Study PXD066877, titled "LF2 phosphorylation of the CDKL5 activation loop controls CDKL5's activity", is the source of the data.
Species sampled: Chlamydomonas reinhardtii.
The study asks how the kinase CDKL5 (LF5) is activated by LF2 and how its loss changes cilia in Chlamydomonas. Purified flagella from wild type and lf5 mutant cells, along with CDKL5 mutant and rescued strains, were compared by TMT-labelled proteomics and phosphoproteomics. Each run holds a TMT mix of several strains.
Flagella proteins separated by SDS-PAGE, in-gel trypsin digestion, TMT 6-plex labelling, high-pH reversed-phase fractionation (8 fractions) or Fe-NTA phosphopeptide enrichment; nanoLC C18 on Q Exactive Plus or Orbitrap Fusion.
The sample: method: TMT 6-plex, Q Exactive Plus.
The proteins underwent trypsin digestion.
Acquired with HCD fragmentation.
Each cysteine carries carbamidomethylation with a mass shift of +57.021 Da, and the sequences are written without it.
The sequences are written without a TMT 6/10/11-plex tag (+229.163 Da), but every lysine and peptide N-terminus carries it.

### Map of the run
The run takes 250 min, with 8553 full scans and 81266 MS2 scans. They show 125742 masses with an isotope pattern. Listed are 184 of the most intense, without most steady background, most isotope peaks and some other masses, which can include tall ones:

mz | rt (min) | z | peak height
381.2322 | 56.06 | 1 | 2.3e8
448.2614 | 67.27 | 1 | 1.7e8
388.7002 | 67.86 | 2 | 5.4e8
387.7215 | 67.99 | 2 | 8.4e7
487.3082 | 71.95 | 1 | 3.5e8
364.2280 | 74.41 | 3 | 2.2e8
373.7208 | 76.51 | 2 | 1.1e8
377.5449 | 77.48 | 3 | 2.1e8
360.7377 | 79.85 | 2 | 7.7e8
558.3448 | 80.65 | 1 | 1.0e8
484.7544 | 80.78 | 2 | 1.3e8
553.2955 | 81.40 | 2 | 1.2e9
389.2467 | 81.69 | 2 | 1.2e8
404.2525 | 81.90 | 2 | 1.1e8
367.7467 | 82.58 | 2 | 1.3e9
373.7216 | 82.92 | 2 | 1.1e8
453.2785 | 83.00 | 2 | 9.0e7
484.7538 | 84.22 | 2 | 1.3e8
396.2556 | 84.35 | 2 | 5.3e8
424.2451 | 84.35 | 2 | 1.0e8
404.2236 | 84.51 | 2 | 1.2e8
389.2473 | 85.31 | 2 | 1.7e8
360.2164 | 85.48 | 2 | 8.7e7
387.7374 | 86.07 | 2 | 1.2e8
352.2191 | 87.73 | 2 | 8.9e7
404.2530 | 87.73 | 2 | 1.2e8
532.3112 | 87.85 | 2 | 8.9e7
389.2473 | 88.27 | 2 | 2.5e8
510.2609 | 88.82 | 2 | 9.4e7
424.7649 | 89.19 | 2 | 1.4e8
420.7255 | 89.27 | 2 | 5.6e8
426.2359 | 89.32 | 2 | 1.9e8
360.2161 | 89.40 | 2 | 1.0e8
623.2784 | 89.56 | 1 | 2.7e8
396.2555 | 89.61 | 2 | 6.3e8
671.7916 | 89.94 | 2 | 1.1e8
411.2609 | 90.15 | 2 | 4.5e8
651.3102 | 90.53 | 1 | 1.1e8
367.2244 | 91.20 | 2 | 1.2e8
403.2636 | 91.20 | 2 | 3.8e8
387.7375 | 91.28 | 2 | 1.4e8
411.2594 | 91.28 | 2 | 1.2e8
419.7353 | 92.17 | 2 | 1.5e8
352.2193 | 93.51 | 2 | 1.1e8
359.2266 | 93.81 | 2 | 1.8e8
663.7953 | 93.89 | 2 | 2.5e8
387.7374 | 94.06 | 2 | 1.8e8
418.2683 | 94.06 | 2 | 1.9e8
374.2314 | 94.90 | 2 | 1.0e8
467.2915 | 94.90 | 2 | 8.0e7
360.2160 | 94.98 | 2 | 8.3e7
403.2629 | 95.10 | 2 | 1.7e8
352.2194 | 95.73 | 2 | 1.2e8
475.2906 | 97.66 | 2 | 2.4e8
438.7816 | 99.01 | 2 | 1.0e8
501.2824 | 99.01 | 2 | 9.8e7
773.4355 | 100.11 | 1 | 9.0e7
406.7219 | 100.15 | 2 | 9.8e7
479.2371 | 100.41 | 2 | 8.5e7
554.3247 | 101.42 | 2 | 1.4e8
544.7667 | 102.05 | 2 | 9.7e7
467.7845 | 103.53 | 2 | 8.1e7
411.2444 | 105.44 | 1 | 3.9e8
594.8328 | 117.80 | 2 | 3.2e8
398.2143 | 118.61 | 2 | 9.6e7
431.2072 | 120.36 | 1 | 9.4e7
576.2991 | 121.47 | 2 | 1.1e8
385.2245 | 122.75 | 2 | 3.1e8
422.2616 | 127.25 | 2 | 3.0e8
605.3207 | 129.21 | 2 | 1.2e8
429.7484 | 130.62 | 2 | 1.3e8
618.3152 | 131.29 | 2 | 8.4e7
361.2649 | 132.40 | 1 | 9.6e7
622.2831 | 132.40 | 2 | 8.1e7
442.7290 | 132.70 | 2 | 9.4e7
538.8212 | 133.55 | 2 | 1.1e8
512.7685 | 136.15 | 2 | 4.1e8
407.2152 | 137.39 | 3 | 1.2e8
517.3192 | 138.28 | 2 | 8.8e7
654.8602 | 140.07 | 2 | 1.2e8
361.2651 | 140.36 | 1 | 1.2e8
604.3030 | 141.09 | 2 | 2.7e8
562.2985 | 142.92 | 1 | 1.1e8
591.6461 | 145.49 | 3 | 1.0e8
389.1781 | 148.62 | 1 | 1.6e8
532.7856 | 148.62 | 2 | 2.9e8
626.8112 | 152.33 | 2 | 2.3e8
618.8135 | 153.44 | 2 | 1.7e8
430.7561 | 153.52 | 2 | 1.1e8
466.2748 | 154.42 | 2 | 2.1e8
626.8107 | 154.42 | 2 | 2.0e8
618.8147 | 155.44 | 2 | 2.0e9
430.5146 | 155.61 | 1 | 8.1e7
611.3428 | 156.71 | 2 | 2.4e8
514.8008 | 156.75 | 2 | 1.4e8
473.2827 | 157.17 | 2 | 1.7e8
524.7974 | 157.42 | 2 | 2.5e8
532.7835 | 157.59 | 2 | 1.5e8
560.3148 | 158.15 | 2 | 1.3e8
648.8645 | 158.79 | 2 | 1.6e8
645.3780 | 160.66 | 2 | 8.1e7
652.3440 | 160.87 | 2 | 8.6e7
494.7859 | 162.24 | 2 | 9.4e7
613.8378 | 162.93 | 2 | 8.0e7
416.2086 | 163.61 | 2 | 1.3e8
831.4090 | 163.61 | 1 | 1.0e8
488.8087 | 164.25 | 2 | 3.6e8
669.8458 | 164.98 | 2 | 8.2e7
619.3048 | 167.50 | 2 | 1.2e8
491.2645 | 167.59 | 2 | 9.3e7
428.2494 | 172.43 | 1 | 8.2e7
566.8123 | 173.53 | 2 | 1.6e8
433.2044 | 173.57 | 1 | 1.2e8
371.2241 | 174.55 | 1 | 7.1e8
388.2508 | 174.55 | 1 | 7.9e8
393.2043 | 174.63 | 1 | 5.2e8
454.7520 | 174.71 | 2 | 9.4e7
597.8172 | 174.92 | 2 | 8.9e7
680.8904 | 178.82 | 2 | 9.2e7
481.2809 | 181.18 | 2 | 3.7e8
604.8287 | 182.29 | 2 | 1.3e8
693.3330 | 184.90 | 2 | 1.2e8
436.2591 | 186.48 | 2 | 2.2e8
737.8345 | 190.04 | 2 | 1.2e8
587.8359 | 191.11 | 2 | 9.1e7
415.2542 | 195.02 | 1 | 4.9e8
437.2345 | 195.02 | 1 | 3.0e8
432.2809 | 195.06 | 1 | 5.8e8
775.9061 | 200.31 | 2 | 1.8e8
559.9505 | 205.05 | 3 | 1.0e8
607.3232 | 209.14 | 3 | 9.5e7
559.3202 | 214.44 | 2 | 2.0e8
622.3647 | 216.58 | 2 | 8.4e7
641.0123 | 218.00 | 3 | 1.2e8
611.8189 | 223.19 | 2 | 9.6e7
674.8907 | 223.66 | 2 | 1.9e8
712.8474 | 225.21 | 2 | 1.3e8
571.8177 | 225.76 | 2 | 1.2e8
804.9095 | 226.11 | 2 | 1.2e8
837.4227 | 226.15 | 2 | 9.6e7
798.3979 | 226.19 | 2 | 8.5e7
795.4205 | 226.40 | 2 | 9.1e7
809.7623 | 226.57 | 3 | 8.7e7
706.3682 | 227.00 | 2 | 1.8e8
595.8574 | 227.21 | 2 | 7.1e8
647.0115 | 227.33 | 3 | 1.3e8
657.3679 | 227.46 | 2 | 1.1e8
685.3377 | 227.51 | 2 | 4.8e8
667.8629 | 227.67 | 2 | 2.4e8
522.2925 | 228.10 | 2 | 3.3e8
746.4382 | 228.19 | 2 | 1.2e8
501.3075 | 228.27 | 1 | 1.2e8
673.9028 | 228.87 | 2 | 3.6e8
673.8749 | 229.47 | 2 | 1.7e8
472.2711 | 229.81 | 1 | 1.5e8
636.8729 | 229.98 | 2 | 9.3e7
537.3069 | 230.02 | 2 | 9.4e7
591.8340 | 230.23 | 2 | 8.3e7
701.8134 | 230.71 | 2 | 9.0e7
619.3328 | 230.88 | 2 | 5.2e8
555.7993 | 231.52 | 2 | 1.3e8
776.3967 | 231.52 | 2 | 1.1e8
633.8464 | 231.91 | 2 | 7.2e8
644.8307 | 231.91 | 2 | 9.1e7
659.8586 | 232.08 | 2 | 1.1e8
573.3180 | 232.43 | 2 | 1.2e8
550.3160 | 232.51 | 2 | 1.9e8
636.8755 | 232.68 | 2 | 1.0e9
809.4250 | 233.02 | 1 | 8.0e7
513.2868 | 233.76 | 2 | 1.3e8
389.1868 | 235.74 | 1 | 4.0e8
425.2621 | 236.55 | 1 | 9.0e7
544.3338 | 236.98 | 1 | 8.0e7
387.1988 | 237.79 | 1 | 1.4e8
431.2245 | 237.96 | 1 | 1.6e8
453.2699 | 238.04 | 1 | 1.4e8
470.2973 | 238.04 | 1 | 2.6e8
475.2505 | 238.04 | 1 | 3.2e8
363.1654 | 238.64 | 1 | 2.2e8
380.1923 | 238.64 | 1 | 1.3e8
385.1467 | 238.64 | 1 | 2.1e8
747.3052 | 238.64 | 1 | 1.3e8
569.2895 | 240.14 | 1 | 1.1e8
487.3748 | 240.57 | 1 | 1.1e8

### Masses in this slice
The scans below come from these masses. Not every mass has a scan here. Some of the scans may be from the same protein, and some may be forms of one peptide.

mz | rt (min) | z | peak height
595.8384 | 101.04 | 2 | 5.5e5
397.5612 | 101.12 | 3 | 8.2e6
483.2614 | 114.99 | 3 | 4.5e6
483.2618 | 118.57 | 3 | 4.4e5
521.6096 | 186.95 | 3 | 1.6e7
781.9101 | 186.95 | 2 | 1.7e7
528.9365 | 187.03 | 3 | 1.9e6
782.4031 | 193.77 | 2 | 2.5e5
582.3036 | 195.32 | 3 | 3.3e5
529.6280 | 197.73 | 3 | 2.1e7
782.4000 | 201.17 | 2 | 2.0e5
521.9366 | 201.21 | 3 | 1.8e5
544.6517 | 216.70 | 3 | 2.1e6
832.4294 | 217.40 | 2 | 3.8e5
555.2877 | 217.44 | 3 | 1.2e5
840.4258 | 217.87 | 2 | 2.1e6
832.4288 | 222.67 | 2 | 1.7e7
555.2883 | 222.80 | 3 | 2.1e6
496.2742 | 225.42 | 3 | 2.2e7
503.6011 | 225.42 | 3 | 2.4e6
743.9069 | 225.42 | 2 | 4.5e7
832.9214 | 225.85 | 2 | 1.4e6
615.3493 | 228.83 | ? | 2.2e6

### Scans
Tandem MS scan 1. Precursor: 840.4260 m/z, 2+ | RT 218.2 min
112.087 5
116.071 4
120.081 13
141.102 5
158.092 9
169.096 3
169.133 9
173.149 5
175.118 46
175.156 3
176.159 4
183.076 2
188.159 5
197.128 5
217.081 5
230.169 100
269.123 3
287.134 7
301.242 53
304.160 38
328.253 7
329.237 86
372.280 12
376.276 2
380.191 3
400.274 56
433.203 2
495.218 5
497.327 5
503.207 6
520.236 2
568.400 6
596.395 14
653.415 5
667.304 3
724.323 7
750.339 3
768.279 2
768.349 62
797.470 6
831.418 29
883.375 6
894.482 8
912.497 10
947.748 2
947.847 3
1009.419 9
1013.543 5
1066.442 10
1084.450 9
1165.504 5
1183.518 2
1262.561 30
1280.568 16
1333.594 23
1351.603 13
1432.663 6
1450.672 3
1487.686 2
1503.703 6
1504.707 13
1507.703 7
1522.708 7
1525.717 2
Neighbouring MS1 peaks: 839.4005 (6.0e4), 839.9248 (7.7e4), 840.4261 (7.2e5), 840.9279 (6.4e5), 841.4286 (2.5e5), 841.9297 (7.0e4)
Candidate: unassigned

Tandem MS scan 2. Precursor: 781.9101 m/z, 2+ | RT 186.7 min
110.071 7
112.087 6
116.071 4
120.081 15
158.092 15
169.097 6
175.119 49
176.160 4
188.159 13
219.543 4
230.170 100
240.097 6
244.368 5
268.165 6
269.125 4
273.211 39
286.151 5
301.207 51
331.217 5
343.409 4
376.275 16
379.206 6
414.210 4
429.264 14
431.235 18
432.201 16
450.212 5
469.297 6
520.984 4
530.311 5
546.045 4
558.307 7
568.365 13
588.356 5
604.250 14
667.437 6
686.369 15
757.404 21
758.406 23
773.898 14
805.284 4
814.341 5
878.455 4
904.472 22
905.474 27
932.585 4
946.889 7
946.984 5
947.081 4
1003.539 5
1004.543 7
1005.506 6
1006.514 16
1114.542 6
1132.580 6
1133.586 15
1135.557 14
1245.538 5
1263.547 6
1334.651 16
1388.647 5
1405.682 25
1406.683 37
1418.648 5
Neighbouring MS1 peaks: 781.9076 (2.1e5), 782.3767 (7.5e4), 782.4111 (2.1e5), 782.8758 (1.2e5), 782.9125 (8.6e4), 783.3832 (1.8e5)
Candidate: AQEQAFVEQQR
Certainty: very strong
Annotation: 175.119 [y1]; 431.235 [y3]; 1005.506 [y8]; 301.207 [b1]; 429.264 [b2]; 558.307 [b3]; 686.369 [b4]; 757.404 [b5]; 904.472 [b6]; 1003.539 [b7]; 1132.580 [b8]; 158.092 [y1-NH3]; 286.151 [y2-NH3]; 414.210 [y3-NH3]; 273.211 [a1]; 530.311 [a3]; 112.087 [immonium R-NH3]; 120.081 [immonium F]; 230.170 [tag ion]

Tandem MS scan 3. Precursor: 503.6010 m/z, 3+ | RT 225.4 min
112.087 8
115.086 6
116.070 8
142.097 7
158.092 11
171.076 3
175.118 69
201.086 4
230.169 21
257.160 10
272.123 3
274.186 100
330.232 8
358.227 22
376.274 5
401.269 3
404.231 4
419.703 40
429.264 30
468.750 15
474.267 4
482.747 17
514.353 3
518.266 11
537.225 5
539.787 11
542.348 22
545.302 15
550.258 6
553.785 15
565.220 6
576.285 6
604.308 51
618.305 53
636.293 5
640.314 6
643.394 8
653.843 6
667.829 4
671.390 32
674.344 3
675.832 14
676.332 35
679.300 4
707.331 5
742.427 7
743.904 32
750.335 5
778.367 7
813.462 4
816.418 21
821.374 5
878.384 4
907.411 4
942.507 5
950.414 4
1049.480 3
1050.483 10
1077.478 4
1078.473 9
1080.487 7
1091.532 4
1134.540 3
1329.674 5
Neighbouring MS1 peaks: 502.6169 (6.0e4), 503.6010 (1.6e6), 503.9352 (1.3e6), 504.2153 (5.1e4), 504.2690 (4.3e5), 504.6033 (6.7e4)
Candidate: QALEAAEAAEVR + a sodium ion in place of a proton (+21.982 Da) (site open)
Certainty: strong
Annotation: 175.118 [y1]; 274.186 [y2]; 474.267 [y4]; 545.302 [y5]; 419.703 [y8^2+]; 576.285 [y11^2+]; 358.227 [b1]; 429.264 [b2]; 542.348 [b3]; 671.390 [b4]; 742.427 [b5]; 813.462 [b6]; 158.092 [y1-NH3]; 257.160 [y2-NH3]; 679.300 [y6-NH3]; 750.335 [y7-NH3]; 821.374 [y8-NH3]; 950.414 [y9-NH3]; 1134.540 [y11-NH3]; 330.232 [a1]; 401.269 [a2]; 514.353 [a3]; 643.394 [a4]; 201.086 [internal EA]; 272.123 [internal EAA]; 112.087 [immonium R-NH3]; 230.169 [tag ion]

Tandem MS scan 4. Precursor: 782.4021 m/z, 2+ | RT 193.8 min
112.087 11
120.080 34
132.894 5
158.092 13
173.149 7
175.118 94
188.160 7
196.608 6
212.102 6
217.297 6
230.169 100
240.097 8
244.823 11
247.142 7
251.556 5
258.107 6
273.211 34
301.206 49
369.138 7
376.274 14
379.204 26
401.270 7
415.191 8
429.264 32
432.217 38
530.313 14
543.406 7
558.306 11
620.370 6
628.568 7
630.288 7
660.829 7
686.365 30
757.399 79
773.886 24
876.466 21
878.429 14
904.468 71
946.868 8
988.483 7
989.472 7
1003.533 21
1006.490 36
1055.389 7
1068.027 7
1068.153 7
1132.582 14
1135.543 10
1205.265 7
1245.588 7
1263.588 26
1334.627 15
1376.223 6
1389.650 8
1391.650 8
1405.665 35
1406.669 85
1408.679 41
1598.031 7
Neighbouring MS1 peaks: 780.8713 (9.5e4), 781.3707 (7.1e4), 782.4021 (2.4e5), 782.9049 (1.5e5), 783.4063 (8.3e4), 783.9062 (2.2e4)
Relative to scan 2, the neutral mass is about 0.98 Da heavier. Recurring here: scan 2's b2, b3, b4, b5, b6, b7, b8 and y1. Moved by the same mass: that scan's y3 to 432.217, y8 to 1006.490.
Candidate: AQEQAFVEQQ[Deamidated]R
Certainty: strong
Other possibilities: AQEQAFVEQ[Deamidated]QR (very weak)
These differ only in where the modification sits.
Annotation, assuming the first: 175.118 [y1]; 432.217 [y3]; 878.429 [y7]; 1006.490 [y8]; 1135.543 [y9]; 1263.588 [y10]; 301.206 [b1]; 429.264 [b2]; 558.306 [b3]; 686.365 [b4]; 757.399 [b5]; 904.468 [b6]; 1003.533 [b7]; 1132.582 [b8]; 158.092 [y1-NH3]; 415.191 [y3-NH3]; 988.483 [y8-H2O]; 989.472 [y8-NH3]; 1245.588 [y10-H2O]; 273.211 [a1]; 401.270 [a2]; 530.313 [a3]; 773.886 [p-NH3^2+]; 240.097 [internal QE-H2O]; 247.142 [internal FV]; 258.107 [internal QE]; 112.087 [immonium R-NH3]; 120.080 [immonium F]; 230.169 [tag ion]

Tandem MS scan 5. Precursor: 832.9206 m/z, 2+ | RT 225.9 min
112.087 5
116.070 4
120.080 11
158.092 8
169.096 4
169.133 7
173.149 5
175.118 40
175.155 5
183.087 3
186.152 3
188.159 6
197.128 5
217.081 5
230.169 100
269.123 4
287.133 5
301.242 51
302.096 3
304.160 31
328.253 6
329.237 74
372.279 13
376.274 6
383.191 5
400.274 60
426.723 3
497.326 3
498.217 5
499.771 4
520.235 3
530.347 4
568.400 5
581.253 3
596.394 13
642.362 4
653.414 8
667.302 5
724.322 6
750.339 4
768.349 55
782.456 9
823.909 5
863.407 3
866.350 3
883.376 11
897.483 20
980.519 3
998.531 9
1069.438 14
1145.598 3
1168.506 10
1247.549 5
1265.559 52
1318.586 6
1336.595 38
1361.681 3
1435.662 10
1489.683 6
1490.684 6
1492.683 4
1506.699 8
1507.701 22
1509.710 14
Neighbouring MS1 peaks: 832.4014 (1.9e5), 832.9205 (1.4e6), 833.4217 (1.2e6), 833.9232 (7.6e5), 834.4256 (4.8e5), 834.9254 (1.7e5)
Candidate: VAPVGQ[Deamidated]DTFSEER
Certainty: very strong
Annotation: 175.118 [y1]; 304.160 [y2]; 520.235 [y4]; 667.302 [y5]; 768.349 [y6]; 883.376 [y7]; 1069.438 [y9]; 1168.506 [y10]; 1265.559 [y11]; 1336.595 [y12]; 329.237 [b1]; 400.274 [b2]; 497.326 [b3]; 596.394 [b4]; 653.414 [b5]; 782.456 [b6]; 897.483 [b7]; 998.531 [b8]; 1145.598 [b9]; 1361.681 [b11]; 158.092 [y1-NH3]; 287.133 [y2-NH3]; 750.339 [y6-H2O]; 866.350 [y7-NH3]; 1247.549 [y11-H2O]; 1318.586 [y12-H2O]; 980.519 [b8-H2O]; 301.242 [a1]; 372.279 [a2]; 568.400 [a4]; 823.909 [p-H2O^2+]; 169.096 [internal AP]; 169.133 [internal PV-CO]; 197.128 [internal PV]; 217.081 [internal DT]; 302.096 [internal GQ[Deamidated]D]; 383.191 [internal PVGQ[Deamidated]]; 498.217 [internal PVGQ[Deamidated]D]; 112.087 [immonium R-NH3]; 120.080 [immonium F]; 230.169 [tag ion]

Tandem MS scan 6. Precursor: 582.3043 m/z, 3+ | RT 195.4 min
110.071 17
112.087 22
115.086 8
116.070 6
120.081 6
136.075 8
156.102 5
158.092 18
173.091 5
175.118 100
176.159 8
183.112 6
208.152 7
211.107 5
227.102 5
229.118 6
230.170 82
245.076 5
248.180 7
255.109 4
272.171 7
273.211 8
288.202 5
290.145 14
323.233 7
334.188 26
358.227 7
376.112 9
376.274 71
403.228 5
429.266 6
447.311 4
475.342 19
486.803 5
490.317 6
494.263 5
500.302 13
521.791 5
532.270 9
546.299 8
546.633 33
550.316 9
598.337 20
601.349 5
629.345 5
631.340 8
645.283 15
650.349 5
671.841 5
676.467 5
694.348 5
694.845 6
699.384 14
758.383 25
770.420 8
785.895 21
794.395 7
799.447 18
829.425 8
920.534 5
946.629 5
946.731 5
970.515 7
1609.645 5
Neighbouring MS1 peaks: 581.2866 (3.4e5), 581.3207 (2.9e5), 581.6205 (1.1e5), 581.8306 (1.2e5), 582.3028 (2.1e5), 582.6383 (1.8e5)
Candidate: QAAEEAERVELDR
Certainty: very strong
Annotation: 175.118 [y1]; 290.145 [y2]; 403.228 [y3]; 532.270 [y4]; 631.340 [y5]; 494.263 [y8^2+]; 694.348 [y12^2+]; 358.227 [b1]; 429.266 [b2]; 500.302 [b3]; 629.345 [b4]; 758.383 [b5]; 829.425 [b6]; 671.841 [b10^2+]; 785.895 [b12^2+]; 158.092 [y1-NH3]; 770.420 [y6-NH3]; 601.349 [a4]; 112.087 [immonium R-NH3]; 230.170 [tag ion]; 694.845 [y12^2+ iso1]

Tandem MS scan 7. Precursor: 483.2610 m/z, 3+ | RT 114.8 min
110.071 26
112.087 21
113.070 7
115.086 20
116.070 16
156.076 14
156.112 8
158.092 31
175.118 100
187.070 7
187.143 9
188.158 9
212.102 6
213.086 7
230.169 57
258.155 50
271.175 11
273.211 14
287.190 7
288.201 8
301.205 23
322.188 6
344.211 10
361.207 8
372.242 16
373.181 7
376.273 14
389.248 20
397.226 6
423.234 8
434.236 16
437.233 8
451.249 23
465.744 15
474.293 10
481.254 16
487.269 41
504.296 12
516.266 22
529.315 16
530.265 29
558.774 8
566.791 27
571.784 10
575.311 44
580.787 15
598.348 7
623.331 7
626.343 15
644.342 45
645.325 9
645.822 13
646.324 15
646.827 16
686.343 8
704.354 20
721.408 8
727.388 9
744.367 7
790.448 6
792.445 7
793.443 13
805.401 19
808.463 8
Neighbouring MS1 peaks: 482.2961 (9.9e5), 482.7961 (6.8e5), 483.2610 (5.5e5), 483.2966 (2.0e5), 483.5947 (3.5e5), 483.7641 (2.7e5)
Candidate: AADRTEGETLR
Certainty: very strong
Annotation: 175.118 [y1]; 288.201 [y2]; 389.248 [y3]; 575.311 [y5]; 704.354 [y6]; 805.401 [y7]; 481.254 [y8^2+]; 301.205 [b1]; 372.242 [b2]; 487.269 [b3]; 322.188 [b4^2+]; 437.233 [b6^2+]; 465.744 [b7^2+]; 530.265 [b8^2+]; 580.787 [b9^2+]; 158.092 [y1-NH3]; 271.175 [y2-NH3]; 686.343 [y6-H2O]; 626.343 [b4-NH3]; 727.388 [b5-NH3]; 571.784 [b9-H2O^2+]; 273.211 [a1]; 187.070 [internal AD]; 258.155 [internal RT]; 373.181 [internal DRT]; 112.087 [immonium R-NH3]; 230.169 [tag ion]

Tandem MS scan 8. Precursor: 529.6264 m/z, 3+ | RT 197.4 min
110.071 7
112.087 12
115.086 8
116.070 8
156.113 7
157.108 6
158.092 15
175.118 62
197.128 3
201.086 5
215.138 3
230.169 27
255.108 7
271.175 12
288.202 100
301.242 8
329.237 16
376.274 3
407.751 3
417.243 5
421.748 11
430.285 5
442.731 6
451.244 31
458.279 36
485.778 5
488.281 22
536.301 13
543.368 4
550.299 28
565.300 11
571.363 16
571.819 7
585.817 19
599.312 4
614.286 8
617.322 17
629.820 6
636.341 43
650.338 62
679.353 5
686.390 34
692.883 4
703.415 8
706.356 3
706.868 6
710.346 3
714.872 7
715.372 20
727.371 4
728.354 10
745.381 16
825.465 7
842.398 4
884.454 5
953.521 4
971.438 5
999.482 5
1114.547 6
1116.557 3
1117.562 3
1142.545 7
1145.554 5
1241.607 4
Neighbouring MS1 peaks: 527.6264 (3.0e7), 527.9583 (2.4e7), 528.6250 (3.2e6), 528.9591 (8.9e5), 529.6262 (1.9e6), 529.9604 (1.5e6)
Candidate: VELDRQEAEIR
Certainty: very strong
Annotation: 175.118 [y1]; 288.202 [y2]; 417.243 [y3]; 488.281 [y4]; 617.322 [y5]; 745.381 [y6]; 451.244 [y7^2+]; 565.300 [y9^2+]; 629.820 [y10^2+]; 329.237 [b1]; 458.279 [b2]; 571.363 [b3]; 686.390 [b4]; 421.748 [b5^2+]; 485.778 [b6^2+]; 550.299 [b7^2+]; 585.817 [b8^2+]; 650.338 [b9^2+]; 157.108 [y1-H2O]; 158.092 [y1-NH3]; 271.175 [y2-NH3]; 599.312 [y5-H2O]; 727.371 [y6-H2O]; 728.354 [y6-NH3]; 884.454 [y7-NH3]; 442.731 [y7-NH3^2+]; 999.482 [y8-NH3]; 1241.607 [y10-NH3]; 825.465 [b5-NH3]; 953.521 [b6-NH3]; 301.242 [a1]; 430.285 [a2]; 543.368 [a3]; 201.086 [internal EA]; 112.087 [immonium R-NH3]; 230.169 [tag ion]

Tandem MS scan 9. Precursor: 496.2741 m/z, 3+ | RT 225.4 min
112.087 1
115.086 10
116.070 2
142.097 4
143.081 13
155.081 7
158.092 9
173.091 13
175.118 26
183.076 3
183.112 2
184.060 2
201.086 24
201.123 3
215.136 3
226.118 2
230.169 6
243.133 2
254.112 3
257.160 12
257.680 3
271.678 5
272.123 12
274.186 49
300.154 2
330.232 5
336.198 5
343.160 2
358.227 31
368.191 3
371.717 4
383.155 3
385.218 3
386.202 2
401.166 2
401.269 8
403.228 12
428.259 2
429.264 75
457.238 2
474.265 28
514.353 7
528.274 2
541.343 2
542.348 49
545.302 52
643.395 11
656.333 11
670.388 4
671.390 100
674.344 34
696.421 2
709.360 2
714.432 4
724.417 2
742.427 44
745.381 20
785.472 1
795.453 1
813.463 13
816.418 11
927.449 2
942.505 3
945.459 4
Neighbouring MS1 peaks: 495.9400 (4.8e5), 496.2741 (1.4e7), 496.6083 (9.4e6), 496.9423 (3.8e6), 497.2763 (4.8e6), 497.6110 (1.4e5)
Compared with scan 3, the neutral mass is about 21.98 Da lighter. The peaks in common include that scan's b3, b4, b5, b6, y1, y2, y4 and y5.
Candidate: QALEAAEAAEVR
Certainty: very strong
Annotation: 175.118 [y1]; 274.186 [y2]; 403.228 [y3]; 474.265 [y4]; 545.302 [y5]; 674.344 [y6]; 745.381 [y7]; 816.418 [y8]; 945.459 [y9]; 358.227 [b1]; 429.264 [b2]; 542.348 [b3]; 671.390 [b4]; 742.427 [b5]; 813.463 [b6]; 942.505 [b7]; 158.092 [y1-NH3]; 257.160 [y2-NH3]; 385.218 [y3-H2O]; 386.202 [y3-NH3]; 457.238 [y4-NH3]; 528.274 [y5-NH3]; 656.333 [y6-H2O]; 927.449 [y9-H2O]; 724.417 [b5-H2O]; 795.453 [b6-H2O]; 330.232 [a1]; 401.269 [a2]; 514.353 [a3]; 643.395 [a4]; 714.432 [a5]; 785.472 [a6]; 115.086 [internal AA-CO]; 143.081 [internal AA]; 173.091 [internal EA-CO]; 183.076 [internal EA-H2O]; 201.086 [internal EA]; 215.136 [internal LE-CO]; 243.133 [internal LE]; 254.112 [internal EAA-H2O]; 272.123 [internal EAA]; 300.154 [internal AEV]; 343.160 [internal AAEA]; 401.166 [internal EAAE]; 112.087 [immonium R-NH3]; 230.169 [tag ion]

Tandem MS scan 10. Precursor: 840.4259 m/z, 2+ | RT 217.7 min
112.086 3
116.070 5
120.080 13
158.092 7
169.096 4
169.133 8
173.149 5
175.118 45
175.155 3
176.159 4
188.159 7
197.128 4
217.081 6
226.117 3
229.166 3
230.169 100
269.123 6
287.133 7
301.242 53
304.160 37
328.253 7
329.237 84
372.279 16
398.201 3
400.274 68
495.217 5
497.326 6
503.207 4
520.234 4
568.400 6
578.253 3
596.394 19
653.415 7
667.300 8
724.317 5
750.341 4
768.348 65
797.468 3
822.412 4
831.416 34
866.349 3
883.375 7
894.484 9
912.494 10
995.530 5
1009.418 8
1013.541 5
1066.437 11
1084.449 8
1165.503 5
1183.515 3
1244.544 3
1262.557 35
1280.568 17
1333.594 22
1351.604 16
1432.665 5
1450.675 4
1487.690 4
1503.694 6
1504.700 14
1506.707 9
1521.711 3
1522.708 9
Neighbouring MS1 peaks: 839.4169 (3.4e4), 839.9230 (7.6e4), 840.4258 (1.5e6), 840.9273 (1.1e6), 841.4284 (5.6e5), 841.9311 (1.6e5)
Candidate: unidentified

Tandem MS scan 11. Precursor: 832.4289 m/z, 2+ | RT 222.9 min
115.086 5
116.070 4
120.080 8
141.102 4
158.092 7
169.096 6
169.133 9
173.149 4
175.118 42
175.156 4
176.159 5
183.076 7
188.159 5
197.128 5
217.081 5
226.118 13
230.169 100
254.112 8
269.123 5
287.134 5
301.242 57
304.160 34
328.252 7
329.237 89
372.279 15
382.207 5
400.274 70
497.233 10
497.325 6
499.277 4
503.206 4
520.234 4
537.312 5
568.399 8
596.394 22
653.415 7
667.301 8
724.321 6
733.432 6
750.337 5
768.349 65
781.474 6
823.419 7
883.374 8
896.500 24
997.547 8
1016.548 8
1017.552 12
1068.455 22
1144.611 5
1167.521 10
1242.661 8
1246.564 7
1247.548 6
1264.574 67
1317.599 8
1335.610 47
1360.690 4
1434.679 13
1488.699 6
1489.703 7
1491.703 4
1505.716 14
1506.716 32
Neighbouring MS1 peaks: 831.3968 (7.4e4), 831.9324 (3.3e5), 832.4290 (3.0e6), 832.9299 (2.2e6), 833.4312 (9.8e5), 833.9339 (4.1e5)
Relative to scan 5, this peptide measures about 0.98 Da lighter. Shared peaks include that scan's b4, b5, y1, y2, y4, y5, y6 and y7. Moved by the same mass: that scan's b6 to 781.474, b7 to 896.500, b8 to 997.547, b9 to 1144.611, b11 to 1360.690.
Candidate: VAPVGQDTFSEER
Certainty: very strong
Annotation: 175.118 [y1]; 304.160 [y2]; 520.234 [y4]; 667.301 [y5]; 768.349 [y6]; 883.374 [y7]; 1068.455 [y9]; 1167.521 [y10]; 1264.574 [y11]; 1335.610 [y12]; 329.237 [b1]; 400.274 [b2]; 497.325 [b3]; 596.394 [b4]; 653.415 [b5]; 781.474 [b6]; 896.500 [b7]; 997.547 [b8]; 1144.611 [b9]; 1360.690 [b11]; 158.092 [y1-NH3]; 287.134 [y2-NH3]; 503.206 [y4-NH3]; 750.337 [y6-H2O]; 1246.564 [y11-H2O]; 1247.548 [y11-NH3]; 1317.599 [y12-H2O]; 301.242 [a1]; 372.279 [a2]; 568.399 [a4]; 823.419 [p-H2O^2+]; 141.102 [internal AP-CO]; 169.096 [internal AP]; 169.133 [internal PV-CO]; 197.128 [internal PV]; 217.081 [internal DT]; 382.207 [internal PVGQ]; 497.233 [internal PVGQD]; 120.080 [immonium F]; 230.169 [tag ion]

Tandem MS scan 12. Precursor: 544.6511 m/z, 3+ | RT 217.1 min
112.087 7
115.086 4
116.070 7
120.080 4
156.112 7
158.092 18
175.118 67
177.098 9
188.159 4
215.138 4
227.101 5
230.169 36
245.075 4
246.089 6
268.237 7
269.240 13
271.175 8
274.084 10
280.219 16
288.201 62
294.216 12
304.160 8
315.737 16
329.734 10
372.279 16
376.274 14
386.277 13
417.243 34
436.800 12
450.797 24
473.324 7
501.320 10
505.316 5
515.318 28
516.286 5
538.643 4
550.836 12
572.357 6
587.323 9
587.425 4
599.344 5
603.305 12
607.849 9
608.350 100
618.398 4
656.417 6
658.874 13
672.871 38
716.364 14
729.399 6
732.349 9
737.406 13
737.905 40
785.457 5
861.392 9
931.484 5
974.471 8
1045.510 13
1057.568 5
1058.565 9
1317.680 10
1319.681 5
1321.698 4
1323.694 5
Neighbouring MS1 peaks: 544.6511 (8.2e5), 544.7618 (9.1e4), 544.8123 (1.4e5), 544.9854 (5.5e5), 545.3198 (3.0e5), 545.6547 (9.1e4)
Candidate: KALEEADELR
Certainty: very strong
Annotation: 175.118 [y1]; 288.201 [y2]; 417.243 [y3]; 603.305 [y5]; 732.349 [y6]; 861.392 [y7]; 974.471 [y8]; 1045.510 [y9]; 587.425 [b1]; 294.216 [b1^2+]; 329.734 [b2^2+]; 386.277 [b3^2+]; 450.797 [b4^2+]; 515.318 [b5^2+]; 550.836 [b6^2+]; 608.350 [b7^2+]; 672.871 [b8^2+]; 158.092 [y1-NH3]; 271.175 [y2-NH3]; 599.344 [b7-H2O^2+]; 538.643 [p-H2O^3+]; 245.075 [internal DE]; 112.087 [immonium R-NH3]; 230.169 [tag ion]

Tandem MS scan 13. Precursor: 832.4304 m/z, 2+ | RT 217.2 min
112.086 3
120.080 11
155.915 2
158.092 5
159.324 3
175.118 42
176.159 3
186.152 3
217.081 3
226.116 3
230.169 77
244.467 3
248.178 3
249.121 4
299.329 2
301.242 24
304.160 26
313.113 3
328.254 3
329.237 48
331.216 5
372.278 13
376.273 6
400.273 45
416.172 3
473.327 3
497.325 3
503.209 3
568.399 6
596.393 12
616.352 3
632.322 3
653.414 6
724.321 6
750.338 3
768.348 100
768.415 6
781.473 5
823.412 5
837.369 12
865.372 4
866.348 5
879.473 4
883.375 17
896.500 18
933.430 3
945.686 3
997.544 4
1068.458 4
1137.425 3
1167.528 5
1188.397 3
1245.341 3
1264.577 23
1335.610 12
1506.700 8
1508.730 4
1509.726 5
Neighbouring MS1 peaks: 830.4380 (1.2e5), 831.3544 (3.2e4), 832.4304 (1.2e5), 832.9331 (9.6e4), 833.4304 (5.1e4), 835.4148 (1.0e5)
Same precursor as scan 11, but 6 min earlier. Shared peaks include scan 11's y1, y2, y6, y7, y9, y10, y11 and y12.
Candidate: VAPVGQDTFSEER
Certainty: very strong
Annotation: 175.118 [y1]; 304.160 [y2]; 768.348 [y6]; 883.375 [y7]; 1068.458 [y9]; 1167.528 [y10]; 1264.577 [y11]; 1335.610 [y12]; 329.237 [b1]; 400.273 [b2]; 497.325 [b3]; 596.393 [b4]; 653.414 [b5]; 781.473 [b6]; 896.500 [b7]; 997.544 [b8]; 158.092 [y1-NH3]; 416.172 [y3-NH3]; 503.209 [y4-NH3]; 750.338 [y6-H2O]; 865.372 [y7-H2O]; 866.348 [y7-NH3]; 879.473 [b7-NH3]; 301.242 [a1]; 372.278 [a2]; 568.399 [a4]; 823.412 [p-H2O^2+]; 217.081 [internal DT]; 249.121 [internal TF]; 112.086 [immonium R-NH3]; 120.080 [immonium F]; 230.169 [tag ion]

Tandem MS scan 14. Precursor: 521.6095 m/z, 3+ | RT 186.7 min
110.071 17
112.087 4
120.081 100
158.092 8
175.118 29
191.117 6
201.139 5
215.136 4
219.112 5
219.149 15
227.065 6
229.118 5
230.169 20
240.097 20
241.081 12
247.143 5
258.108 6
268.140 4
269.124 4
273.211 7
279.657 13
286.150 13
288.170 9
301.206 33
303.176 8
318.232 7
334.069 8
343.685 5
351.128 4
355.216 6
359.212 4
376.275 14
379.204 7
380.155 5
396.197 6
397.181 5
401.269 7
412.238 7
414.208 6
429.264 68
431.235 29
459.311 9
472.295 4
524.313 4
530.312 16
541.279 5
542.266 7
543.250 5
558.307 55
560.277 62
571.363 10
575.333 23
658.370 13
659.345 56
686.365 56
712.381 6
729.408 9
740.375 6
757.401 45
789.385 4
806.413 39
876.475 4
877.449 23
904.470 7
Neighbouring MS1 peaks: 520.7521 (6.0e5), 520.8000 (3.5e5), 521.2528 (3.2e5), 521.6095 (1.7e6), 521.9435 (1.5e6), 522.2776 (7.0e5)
Same neutral mass as scan 2, in a different charge state and at about the same time. Recurring here: that scan's b1, b2, b3, b4, b5, b6, y1 and y3.
Candidate: AQEQAFVEQQR
Certainty: very strong
Annotation: 175.118 [y1]; 303.176 [y2]; 431.235 [y3]; 560.277 [y4]; 659.345 [y5]; 806.413 [y6]; 877.449 [y7]; 301.206 [b1]; 429.264 [b2]; 558.307 [b3]; 686.365 [b4]; 757.401 [b5]; 904.470 [b6]; 158.092 [y1-NH3]; 286.150 [y2-NH3]; 414.208 [y3-NH3]; 542.266 [y4-H2O]; 543.250 [y4-NH3]; 789.385 [y6-NH3]; 412.238 [b2-NH3]; 541.279 [b3-NH3]; 740.375 [b5-NH3]; 273.211 [a1]; 401.269 [a2]; 530.312 [a3]; 658.370 [a4]; 729.408 [a5]; 876.475 [a6]; 191.117 [internal AF-CO]; 219.112 [internal AF]; 219.149 [internal FV-CO]; 229.118 [internal VE]; 240.097 [internal QE-H2O]; 247.143 [internal FV]; 258.108 [internal QE]; 112.087 [immonium R-NH3]; 120.081 [immonium F]; 230.169 [tag ion]

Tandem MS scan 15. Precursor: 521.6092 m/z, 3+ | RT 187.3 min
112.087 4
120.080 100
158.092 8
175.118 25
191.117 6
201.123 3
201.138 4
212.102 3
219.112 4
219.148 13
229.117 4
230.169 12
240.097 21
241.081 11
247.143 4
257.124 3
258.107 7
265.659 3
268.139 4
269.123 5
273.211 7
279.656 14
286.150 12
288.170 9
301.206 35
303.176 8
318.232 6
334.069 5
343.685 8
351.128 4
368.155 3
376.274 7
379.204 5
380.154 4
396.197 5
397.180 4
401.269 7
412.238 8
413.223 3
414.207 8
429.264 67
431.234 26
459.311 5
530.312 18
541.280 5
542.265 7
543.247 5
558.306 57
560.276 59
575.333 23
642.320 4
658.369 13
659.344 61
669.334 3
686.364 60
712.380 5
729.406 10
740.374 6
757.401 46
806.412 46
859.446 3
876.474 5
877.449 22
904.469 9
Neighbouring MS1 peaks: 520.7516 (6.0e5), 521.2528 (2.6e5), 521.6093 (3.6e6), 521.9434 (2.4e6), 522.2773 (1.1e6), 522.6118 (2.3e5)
Same neutral mass as scan 2, in a different charge state. The peaks in common include scan 2's b1, b2, b3, b4, b5, b6, y1 and y3.
Candidate: AQEQAFVEQQR
Certainty: very strong
Annotation: 175.118 [y1]; 303.176 [y2]; 431.234 [y3]; 560.276 [y4]; 659.344 [y5]; 806.412 [y6]; 877.449 [y7]; 301.206 [b1]; 429.264 [b2]; 558.306 [b3]; 686.364 [b4]; 757.401 [b5]; 904.469 [b6]; 158.092 [y1-NH3]; 286.150 [y2-NH3]; 413.223 [y3-H2O]; 414.207 [y3-NH3]; 542.265 [y4-H2O]; 543.247 [y4-NH3]; 642.320 [y5-NH3]; 859.446 [y7-H2O]; 412.238 [b2-NH3]; 541.280 [b3-NH3]; 669.334 [b4-NH3]; 740.374 [b5-NH3]; 273.211 [a1]; 401.269 [a2]; 530.312 [a3]; 658.369 [a4]; 729.406 [a5]; 876.474 [a6]; 191.117 [internal AF-CO]; 201.123 [internal VE-CO]; 219.112 [internal AF]; 219.148 [internal FV-CO]; 229.117 [internal VE]; 240.097 [internal QE-H2O]; 247.143 [internal FV]; 257.124 [internal QQ]; 258.107 [internal QE]; 112.087 [immonium R-NH3]; 120.080 [immonium F]; 230.169 [tag ion]

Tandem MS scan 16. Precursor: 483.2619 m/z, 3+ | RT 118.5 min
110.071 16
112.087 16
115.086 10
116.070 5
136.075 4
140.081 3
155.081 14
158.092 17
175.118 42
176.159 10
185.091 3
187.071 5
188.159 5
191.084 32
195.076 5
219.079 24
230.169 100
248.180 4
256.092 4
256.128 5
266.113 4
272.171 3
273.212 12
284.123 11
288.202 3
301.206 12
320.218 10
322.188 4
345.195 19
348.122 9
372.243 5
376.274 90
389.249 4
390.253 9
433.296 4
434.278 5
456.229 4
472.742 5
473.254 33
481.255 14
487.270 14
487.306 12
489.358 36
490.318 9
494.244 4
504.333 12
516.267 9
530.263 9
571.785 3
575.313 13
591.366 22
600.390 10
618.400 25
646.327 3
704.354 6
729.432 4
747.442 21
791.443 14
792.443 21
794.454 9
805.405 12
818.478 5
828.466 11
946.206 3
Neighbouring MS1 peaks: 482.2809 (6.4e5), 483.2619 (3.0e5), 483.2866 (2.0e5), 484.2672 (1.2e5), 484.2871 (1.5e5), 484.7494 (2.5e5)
The same precursor as scan 7, but 4 min later. The peaks in common include that scan's b8^2+, y1, y2, y3, y5, y6, y7 and y8^2+.
Candidate: AADRTEGETLR
Certainty: very strong
Annotation: 175.118 [y1]; 288.202 [y2]; 389.249 [y3]; 575.313 [y5]; 704.354 [y6]; 805.405 [y7]; 481.255 [y8^2+]; 301.206 [b1]; 372.243 [b2]; 487.270 [b3]; 322.188 [b4^2+]; 530.263 [b8^2+]; 158.092 [y1-NH3]; 472.742 [y8-NH3^2+]; 571.785 [b9-H2O^2+]; 273.212 [a1]; 112.087 [immonium R-NH3]; 230.169 [tag ion]

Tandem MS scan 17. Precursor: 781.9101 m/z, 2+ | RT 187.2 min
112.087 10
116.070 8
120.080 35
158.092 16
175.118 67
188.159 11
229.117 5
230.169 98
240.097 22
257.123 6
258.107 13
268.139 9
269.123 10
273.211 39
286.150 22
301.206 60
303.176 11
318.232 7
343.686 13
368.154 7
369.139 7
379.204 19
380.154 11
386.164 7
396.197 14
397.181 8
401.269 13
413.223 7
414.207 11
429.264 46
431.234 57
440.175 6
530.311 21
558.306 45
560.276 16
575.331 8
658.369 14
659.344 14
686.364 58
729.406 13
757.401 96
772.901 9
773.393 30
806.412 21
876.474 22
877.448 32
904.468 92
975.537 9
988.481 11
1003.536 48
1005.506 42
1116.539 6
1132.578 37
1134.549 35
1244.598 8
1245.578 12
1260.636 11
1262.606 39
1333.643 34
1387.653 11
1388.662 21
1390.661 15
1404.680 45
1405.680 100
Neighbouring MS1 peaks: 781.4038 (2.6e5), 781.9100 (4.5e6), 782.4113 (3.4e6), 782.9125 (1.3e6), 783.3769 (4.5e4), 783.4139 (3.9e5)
The same precursor as scan 2. The peaks in common include that scan's b4, b5, b6, b7, b8, y1, y3 and y8.
Candidate: AQEQAFVEQQR
Certainty: very strong
Annotation: 175.118 [y1]; 303.176 [y2]; 431.234 [y3]; 560.276 [y4]; 659.344 [y5]; 806.412 [y6]; 877.448 [y7]; 1005.506 [y8]; 1134.549 [y9]; 1262.606 [y10]; 301.206 [b1]; 429.264 [b2]; 558.306 [b3]; 686.364 [b4]; 757.401 [b5]; 904.468 [b6]; 1003.536 [b7]; 1132.578 [b8]; 1260.636 [b9]; 158.092 [y1-NH3]; 286.150 [y2-NH3]; 413.223 [y3-H2O]; 414.207 [y3-NH3]; 988.481 [y8-NH3]; 1116.539 [y9-H2O]; 1244.598 [y10-H2O]; 1245.578 [y10-NH3]; 273.211 [a1]; 401.269 [a2]; 530.311 [a3]; 658.369 [a4]; 729.406 [a5]; 876.474 [a6]; 975.537 [a7]; 772.901 [p-H2O^2+]; 773.393 [p-NH3^2+]; 229.117 [internal VE]; 240.097 [internal QE-H2O]; 257.123 [internal QQ]; 258.107 [internal QE]; 368.154 [internal QEQ-H2O]; 386.164 [internal QEQ]; 112.087 [immonium R-NH3]; 120.080 [immonium F]; 230.169 [tag ion]

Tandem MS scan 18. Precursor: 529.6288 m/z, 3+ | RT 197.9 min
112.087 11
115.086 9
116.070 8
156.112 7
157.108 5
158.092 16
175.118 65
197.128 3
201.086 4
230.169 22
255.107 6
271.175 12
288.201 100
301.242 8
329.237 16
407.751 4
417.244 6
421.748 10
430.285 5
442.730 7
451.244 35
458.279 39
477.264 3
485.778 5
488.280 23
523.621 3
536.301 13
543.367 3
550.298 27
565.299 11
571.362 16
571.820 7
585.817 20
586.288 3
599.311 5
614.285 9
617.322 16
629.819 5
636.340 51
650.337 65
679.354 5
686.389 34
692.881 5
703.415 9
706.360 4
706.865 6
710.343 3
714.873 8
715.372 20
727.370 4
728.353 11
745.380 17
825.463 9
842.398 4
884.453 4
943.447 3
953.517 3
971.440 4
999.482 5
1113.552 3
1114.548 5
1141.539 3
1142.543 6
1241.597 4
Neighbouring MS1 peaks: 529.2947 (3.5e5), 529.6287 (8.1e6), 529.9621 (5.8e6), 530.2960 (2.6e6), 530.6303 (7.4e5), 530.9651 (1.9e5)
The same precursor as scan 8. Shared peaks include scan 8's y2, y3, y4, y5, y6, y7^2+, y9^2+ and y10^2+.
Candidate: VELDRQEAEIR
Certainty: very strong
Annotation: 175.118 [y1]; 288.201 [y2]; 417.244 [y3]; 488.280 [y4]; 617.322 [y5]; 745.380 [y6]; 451.244 [y7^2+]; 565.299 [y9^2+]; 629.819 [y10^2+]; 329.237 [b1]; 458.279 [b2]; 571.362 [b3]; 686.389 [b4]; 421.748 [b5^2+]; 485.778 [b6^2+]; 550.298 [b7^2+]; 585.817 [b8^2+]; 650.337 [b9^2+]; 157.108 [y1-H2O]; 158.092 [y1-NH3]; 271.175 [y2-NH3]; 599.311 [y5-H2O]; 727.370 [y6-H2O]; 728.353 [y6-NH3]; 884.453 [y7-NH3]; 442.730 [y7-NH3^2+]; 999.482 [y8-NH3]; 1241.597 [y10-NH3]; 825.463 [b5-NH3]; 953.517 [b6-NH3]; 477.264 [b6-NH3^2+]; 301.242 [a1]; 430.285 [a2]; 543.367 [a3]; 523.621 [p-H2O^3+]; 201.086 [internal EA]; 112.087 [immonium R-NH3]; 230.169 [tag ion]

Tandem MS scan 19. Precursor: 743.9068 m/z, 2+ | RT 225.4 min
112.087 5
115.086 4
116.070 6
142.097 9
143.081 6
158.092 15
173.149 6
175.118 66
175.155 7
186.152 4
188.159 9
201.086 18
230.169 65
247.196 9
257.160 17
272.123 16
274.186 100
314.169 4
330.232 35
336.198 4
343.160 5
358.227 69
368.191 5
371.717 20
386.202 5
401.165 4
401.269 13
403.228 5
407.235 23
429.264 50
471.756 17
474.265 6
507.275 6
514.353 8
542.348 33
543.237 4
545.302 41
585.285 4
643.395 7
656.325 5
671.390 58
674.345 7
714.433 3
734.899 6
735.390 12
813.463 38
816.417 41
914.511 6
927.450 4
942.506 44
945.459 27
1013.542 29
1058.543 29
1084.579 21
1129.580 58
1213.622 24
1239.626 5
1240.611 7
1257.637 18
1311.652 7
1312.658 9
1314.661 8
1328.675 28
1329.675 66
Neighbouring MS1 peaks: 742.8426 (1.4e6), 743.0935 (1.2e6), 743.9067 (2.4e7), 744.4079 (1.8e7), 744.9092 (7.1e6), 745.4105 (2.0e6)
Same neutral mass as scan 9, in a different charge state and at about the same time. The peaks in common include scan 9's y1, y2, y3, y4, y5, y6, y8 and y9.
Candidate: QALEAAEAAEVR
Certainty: very strong
Annotation: 175.118 [y1]; 274.186 [y2]; 403.228 [y3]; 474.265 [y4]; 545.302 [y5]; 674.345 [y6]; 816.417 [y8]; 945.459 [y9]; 1058.543 [y10]; 1129.580 [y11]; 358.227 [b1]; 429.264 [b2]; 542.348 [b3]; 671.390 [b4]; 813.463 [b6]; 942.506 [b7]; 1013.542 [b8]; 1084.579 [b9]; 1213.622 [b10]; 158.092 [y1-NH3]; 257.160 [y2-NH3]; 386.202 [y3-NH3]; 927.450 [y9-H2O]; 330.232 [a1]; 401.269 [a2]; 514.353 [a3]; 643.395 [a4]; 914.511 [a7]; 734.899 [p-H2O^2+]; 735.390 [p-NH3^2+]; 115.086 [internal AA-CO]; 143.081 [internal AA]; 201.086 [internal EA]; 272.123 [internal EAA]; 314.169 [internal ALE]; 343.160 [internal AAEA]; 401.165 [internal EAAE]; 112.087 [immonium R-NH3]; 230.169 [tag ion]

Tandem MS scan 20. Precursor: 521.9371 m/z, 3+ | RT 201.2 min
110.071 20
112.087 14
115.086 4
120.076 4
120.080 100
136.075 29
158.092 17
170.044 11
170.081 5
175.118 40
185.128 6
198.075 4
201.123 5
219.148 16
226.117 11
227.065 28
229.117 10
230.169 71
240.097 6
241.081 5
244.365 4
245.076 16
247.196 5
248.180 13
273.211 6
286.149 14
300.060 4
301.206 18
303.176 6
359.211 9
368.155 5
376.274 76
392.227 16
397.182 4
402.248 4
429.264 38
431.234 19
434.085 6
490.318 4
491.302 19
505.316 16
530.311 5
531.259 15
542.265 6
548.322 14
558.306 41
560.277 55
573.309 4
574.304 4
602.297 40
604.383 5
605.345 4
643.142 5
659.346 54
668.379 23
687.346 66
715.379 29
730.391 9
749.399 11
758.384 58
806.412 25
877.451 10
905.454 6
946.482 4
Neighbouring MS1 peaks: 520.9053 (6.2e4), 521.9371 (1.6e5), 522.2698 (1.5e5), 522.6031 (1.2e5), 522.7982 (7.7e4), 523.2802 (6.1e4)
Same neutral mass as scan 4, in a different charge state, but 7 min later. A modification may sit on another residue here, which would move the fragments between the two sites. The peaks in common include that scan's b1, b2, b3 and y1.
Candidate: AQEQ[Deamidated]AFVEQQR
Certainty: very strong
Annotation: 175.118 [y1]; 303.176 [y2]; 431.234 [y3]; 560.277 [y4]; 659.346 [y5]; 806.412 [y6]; 877.451 [y7]; 301.206 [b1]; 429.264 [b2]; 558.306 [b3]; 687.346 [b4]; 758.384 [b5]; 905.454 [b6]; 158.092 [y1-NH3]; 286.149 [y2-NH3]; 542.265 [y4-H2O]; 273.211 [a1]; 530.311 [a3]; 730.391 [a5]; 201.123 [internal VE-CO]; 229.117 [internal VE]; 112.087 [immonium R-NH3]; 120.080 [immonium F]; 230.169 [tag ion]

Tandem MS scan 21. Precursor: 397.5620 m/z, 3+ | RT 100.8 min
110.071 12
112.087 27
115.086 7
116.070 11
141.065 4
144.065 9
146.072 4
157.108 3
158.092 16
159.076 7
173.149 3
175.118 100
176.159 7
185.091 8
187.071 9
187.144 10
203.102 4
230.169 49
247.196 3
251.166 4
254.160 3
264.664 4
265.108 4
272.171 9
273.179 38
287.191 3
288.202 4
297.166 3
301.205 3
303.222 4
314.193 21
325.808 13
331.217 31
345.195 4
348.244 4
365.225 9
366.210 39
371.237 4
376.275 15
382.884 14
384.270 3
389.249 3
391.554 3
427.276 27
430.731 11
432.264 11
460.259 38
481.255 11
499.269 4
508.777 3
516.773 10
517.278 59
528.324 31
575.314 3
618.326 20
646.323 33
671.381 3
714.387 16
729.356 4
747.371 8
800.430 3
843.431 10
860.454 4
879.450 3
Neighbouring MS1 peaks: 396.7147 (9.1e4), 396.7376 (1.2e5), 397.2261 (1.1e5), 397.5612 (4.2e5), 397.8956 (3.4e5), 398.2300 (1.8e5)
Candidate: TEGETLRR
Certainty: very strong
Annotation: 175.118 [y1]; 273.179 [y4^2+]; 366.210 [y6^2+]; 430.731 [y7^2+]; 331.217 [b1]; 460.259 [b2]; 517.278 [b3]; 646.323 [b4]; 747.371 [b5]; 860.454 [b6]; 508.777 [b7^2+]; 157.108 [y1-H2O]; 158.092 [y1-NH3]; 314.193 [y2-NH3]; 427.276 [y3-NH3]; 528.324 [y4-NH3]; 264.664 [y4-NH3^2+]; 714.387 [y6-NH3]; 843.431 [y7-NH3]; 499.269 [b3-H2O]; 729.356 [b5-H2O]; 303.222 [a1]; 432.264 [a2]; 618.326 [a4]; 391.554 [p-H2O^3+]; 159.076 [internal EG-CO]; 187.071 [internal EG]; 371.237 [internal TLR]; 112.087 [immonium R-NH3]; 230.169 [tag ion]

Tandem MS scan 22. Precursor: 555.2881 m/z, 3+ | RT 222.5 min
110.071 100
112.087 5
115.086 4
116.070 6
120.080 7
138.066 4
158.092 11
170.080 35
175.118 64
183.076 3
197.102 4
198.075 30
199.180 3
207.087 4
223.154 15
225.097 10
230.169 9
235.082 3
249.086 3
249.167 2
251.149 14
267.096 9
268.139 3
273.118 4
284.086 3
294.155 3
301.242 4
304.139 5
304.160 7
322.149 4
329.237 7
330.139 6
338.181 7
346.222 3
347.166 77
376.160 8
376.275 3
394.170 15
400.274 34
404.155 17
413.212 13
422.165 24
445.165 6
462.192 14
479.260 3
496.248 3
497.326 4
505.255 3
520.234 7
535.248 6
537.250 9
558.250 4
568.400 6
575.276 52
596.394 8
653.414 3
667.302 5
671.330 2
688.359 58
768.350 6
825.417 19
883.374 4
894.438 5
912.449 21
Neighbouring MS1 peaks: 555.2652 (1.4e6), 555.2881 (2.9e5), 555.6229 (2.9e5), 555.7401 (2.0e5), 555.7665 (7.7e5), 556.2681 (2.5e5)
The same neutral mass as scan 11, at another charge and at about the same time. Shared peaks include that scan's b4, b5, y1, y2, y4, y5, y6 and y7.
Candidate: VAPVGQDTFSEER
Certainty: very strong
Annotation: 175.118 [y1]; 304.160 [y2]; 520.234 [y4]; 667.302 [y5]; 768.350 [y6]; 883.374 [y7]; 329.237 [b1]; 400.274 [b2]; 497.326 [b3]; 596.394 [b4]; 653.414 [b5]; 158.092 [y1-NH3]; 301.242 [a1]; 568.400 [a4]; 112.087 [immonium R-NH3]; 120.080 [immonium F]; 230.169 [tag ion]

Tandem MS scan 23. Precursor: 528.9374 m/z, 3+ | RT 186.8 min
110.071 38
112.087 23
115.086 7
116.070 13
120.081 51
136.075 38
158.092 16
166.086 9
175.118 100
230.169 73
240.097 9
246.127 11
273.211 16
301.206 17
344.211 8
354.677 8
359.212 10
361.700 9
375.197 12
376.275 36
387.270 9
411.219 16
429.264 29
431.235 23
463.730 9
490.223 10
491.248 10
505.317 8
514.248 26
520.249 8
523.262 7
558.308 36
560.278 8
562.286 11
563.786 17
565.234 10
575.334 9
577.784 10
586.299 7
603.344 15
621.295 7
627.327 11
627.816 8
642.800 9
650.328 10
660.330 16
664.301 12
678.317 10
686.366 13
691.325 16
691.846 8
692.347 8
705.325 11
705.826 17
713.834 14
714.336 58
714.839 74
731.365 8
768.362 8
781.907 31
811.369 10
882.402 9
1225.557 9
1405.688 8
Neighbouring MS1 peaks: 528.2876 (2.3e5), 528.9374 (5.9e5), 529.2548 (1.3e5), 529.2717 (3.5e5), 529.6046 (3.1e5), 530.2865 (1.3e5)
Against scan 14, this peptide measures about 21.98 Da heavier. Shared peaks include scan 14's b1, b2, b3, b4, y1 and y3.
Candidate: AQEQAFVEQQR with a sodium ion in place of a proton (+21.982 Da); the site is not settled
Certainty: strong
Annotation: 175.118 [y1]; 431.235 [y3]; 514.248 [y8^2+]; 642.800 [y10^2+]; 301.206 [b1]; 429.264 [b2]; 558.308 [b3]; 686.366 [b4]; 158.092 [y1-NH3]; 565.234 [y4-NH3]; 664.301 [y5-NH3]; 811.369 [y6-NH3]; 882.402 [y7-NH3]; 273.211 [a1]; 523.262 [p-NH3^3+]; 112.087 [immonium R-NH3]; 120.081 [immonium F]; 230.169 [tag ion]

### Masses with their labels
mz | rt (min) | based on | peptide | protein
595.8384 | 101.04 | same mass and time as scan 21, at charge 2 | TEGETLRR | Trichohyalin-plectin-homology domain-containing protein (A0A2K3E0E3)
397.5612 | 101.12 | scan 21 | TEGETLRR | Trichohyalin-plectin-homology domain-containing protein (A0A2K3E0E3)
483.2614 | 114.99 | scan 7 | AADRTEGETLR | Trichohyalin-plectin-homology domain-containing protein (A0A2K3E0E3)
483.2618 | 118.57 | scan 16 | AADRTEGETLR | Trichohyalin-plectin-homology domain-containing protein (A0A2K3E0E3)
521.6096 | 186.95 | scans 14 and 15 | AQEQAFVEQQR | Trichohyalin-plectin-homology domain-containing protein (A0A2K3E0E3)
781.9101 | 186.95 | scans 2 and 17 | AQEQAFVEQQR | Trichohyalin-plectin-homology domain-containing protein (A0A2K3E0E3)
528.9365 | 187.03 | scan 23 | AQEQAFVEQQR with a sodium ion in place of a proton (+21.982 Da) (unlocalised) | Trichohyalin-plectin-homology domain-containing protein (A0A2K3E0E3)
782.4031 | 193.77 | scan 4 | AQEQAFVEQQ[Deamidated]R (site uncertain) | Trichohyalin-plectin-homology domain-containing protein (A0A2K3E0E3)
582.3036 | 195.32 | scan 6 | QAAEEAERVELDR | Trichohyalin-plectin-homology domain-containing protein (A0A2K3E0E3)
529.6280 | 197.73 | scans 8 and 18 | VELDRQEAEIR | Trichohyalin-plectin-homology domain-containing protein (A0A2K3E0E3)
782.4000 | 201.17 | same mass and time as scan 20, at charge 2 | AQEQ[Deamidated]AFVEQQR | Trichohyalin-plectin-homology domain-containing protein (A0A2K3E0E3)
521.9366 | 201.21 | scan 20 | AQEQ[Deamidated]AFVEQQR | Trichohyalin-plectin-homology domain-containing protein (A0A2K3E0E3)
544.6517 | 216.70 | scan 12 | KALEEADELR | Trichohyalin-plectin-homology domain-containing protein (A0A2K3E0E3)
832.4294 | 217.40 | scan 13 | VAPVGQDTFSEER | Trichohyalin-plectin-homology domain-containing protein (A0A2K3E0E3)
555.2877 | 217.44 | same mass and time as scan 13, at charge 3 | VAPVGQDTFSEER | Trichohyalin-plectin-homology domain-containing protein (A0A2K3E0E3)
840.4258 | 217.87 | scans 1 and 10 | unassigned | -
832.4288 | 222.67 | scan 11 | VAPVGQDTFSEER | Trichohyalin-plectin-homology domain-containing protein (A0A2K3E0E3)
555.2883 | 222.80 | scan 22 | VAPVGQDTFSEER | Trichohyalin-plectin-homology domain-containing protein (A0A2K3E0E3)
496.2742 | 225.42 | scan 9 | QALEAAEAAEVR | Trichohyalin-plectin-homology domain-containing protein (A0A2K3E0E3)
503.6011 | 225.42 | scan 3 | QALEAAEAAEVR with a sodium ion in place of a proton (+21.982 Da); the site is not settled | Trichohyalin-plectin-homology domain-containing protein (A0A2K3E0E3)
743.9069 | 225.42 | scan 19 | QALEAAEAAEVR | Trichohyalin-plectin-homology domain-containing protein (A0A2K3E0E3)
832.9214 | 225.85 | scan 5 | VAPVGQ[Deamidated]DTFSEER | Trichohyalin-plectin-homology domain-containing protein (A0A2K3E0E3)
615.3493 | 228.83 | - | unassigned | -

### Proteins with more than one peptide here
- Scans 2, 3, 4, 5, 6, 7, 8, 9, 11, 12, 13, 14, 15, 16, 17, 18, 19, 20, 21, 22 and 23: 8 peptides of Trichohyalin-plectin-homology domain-containing protein (CHLRE_02g078550v5, A0A2K3E0E3). These scans cover residues 19-31, 64-82, 136-158 and 190-211 of its 462 residues.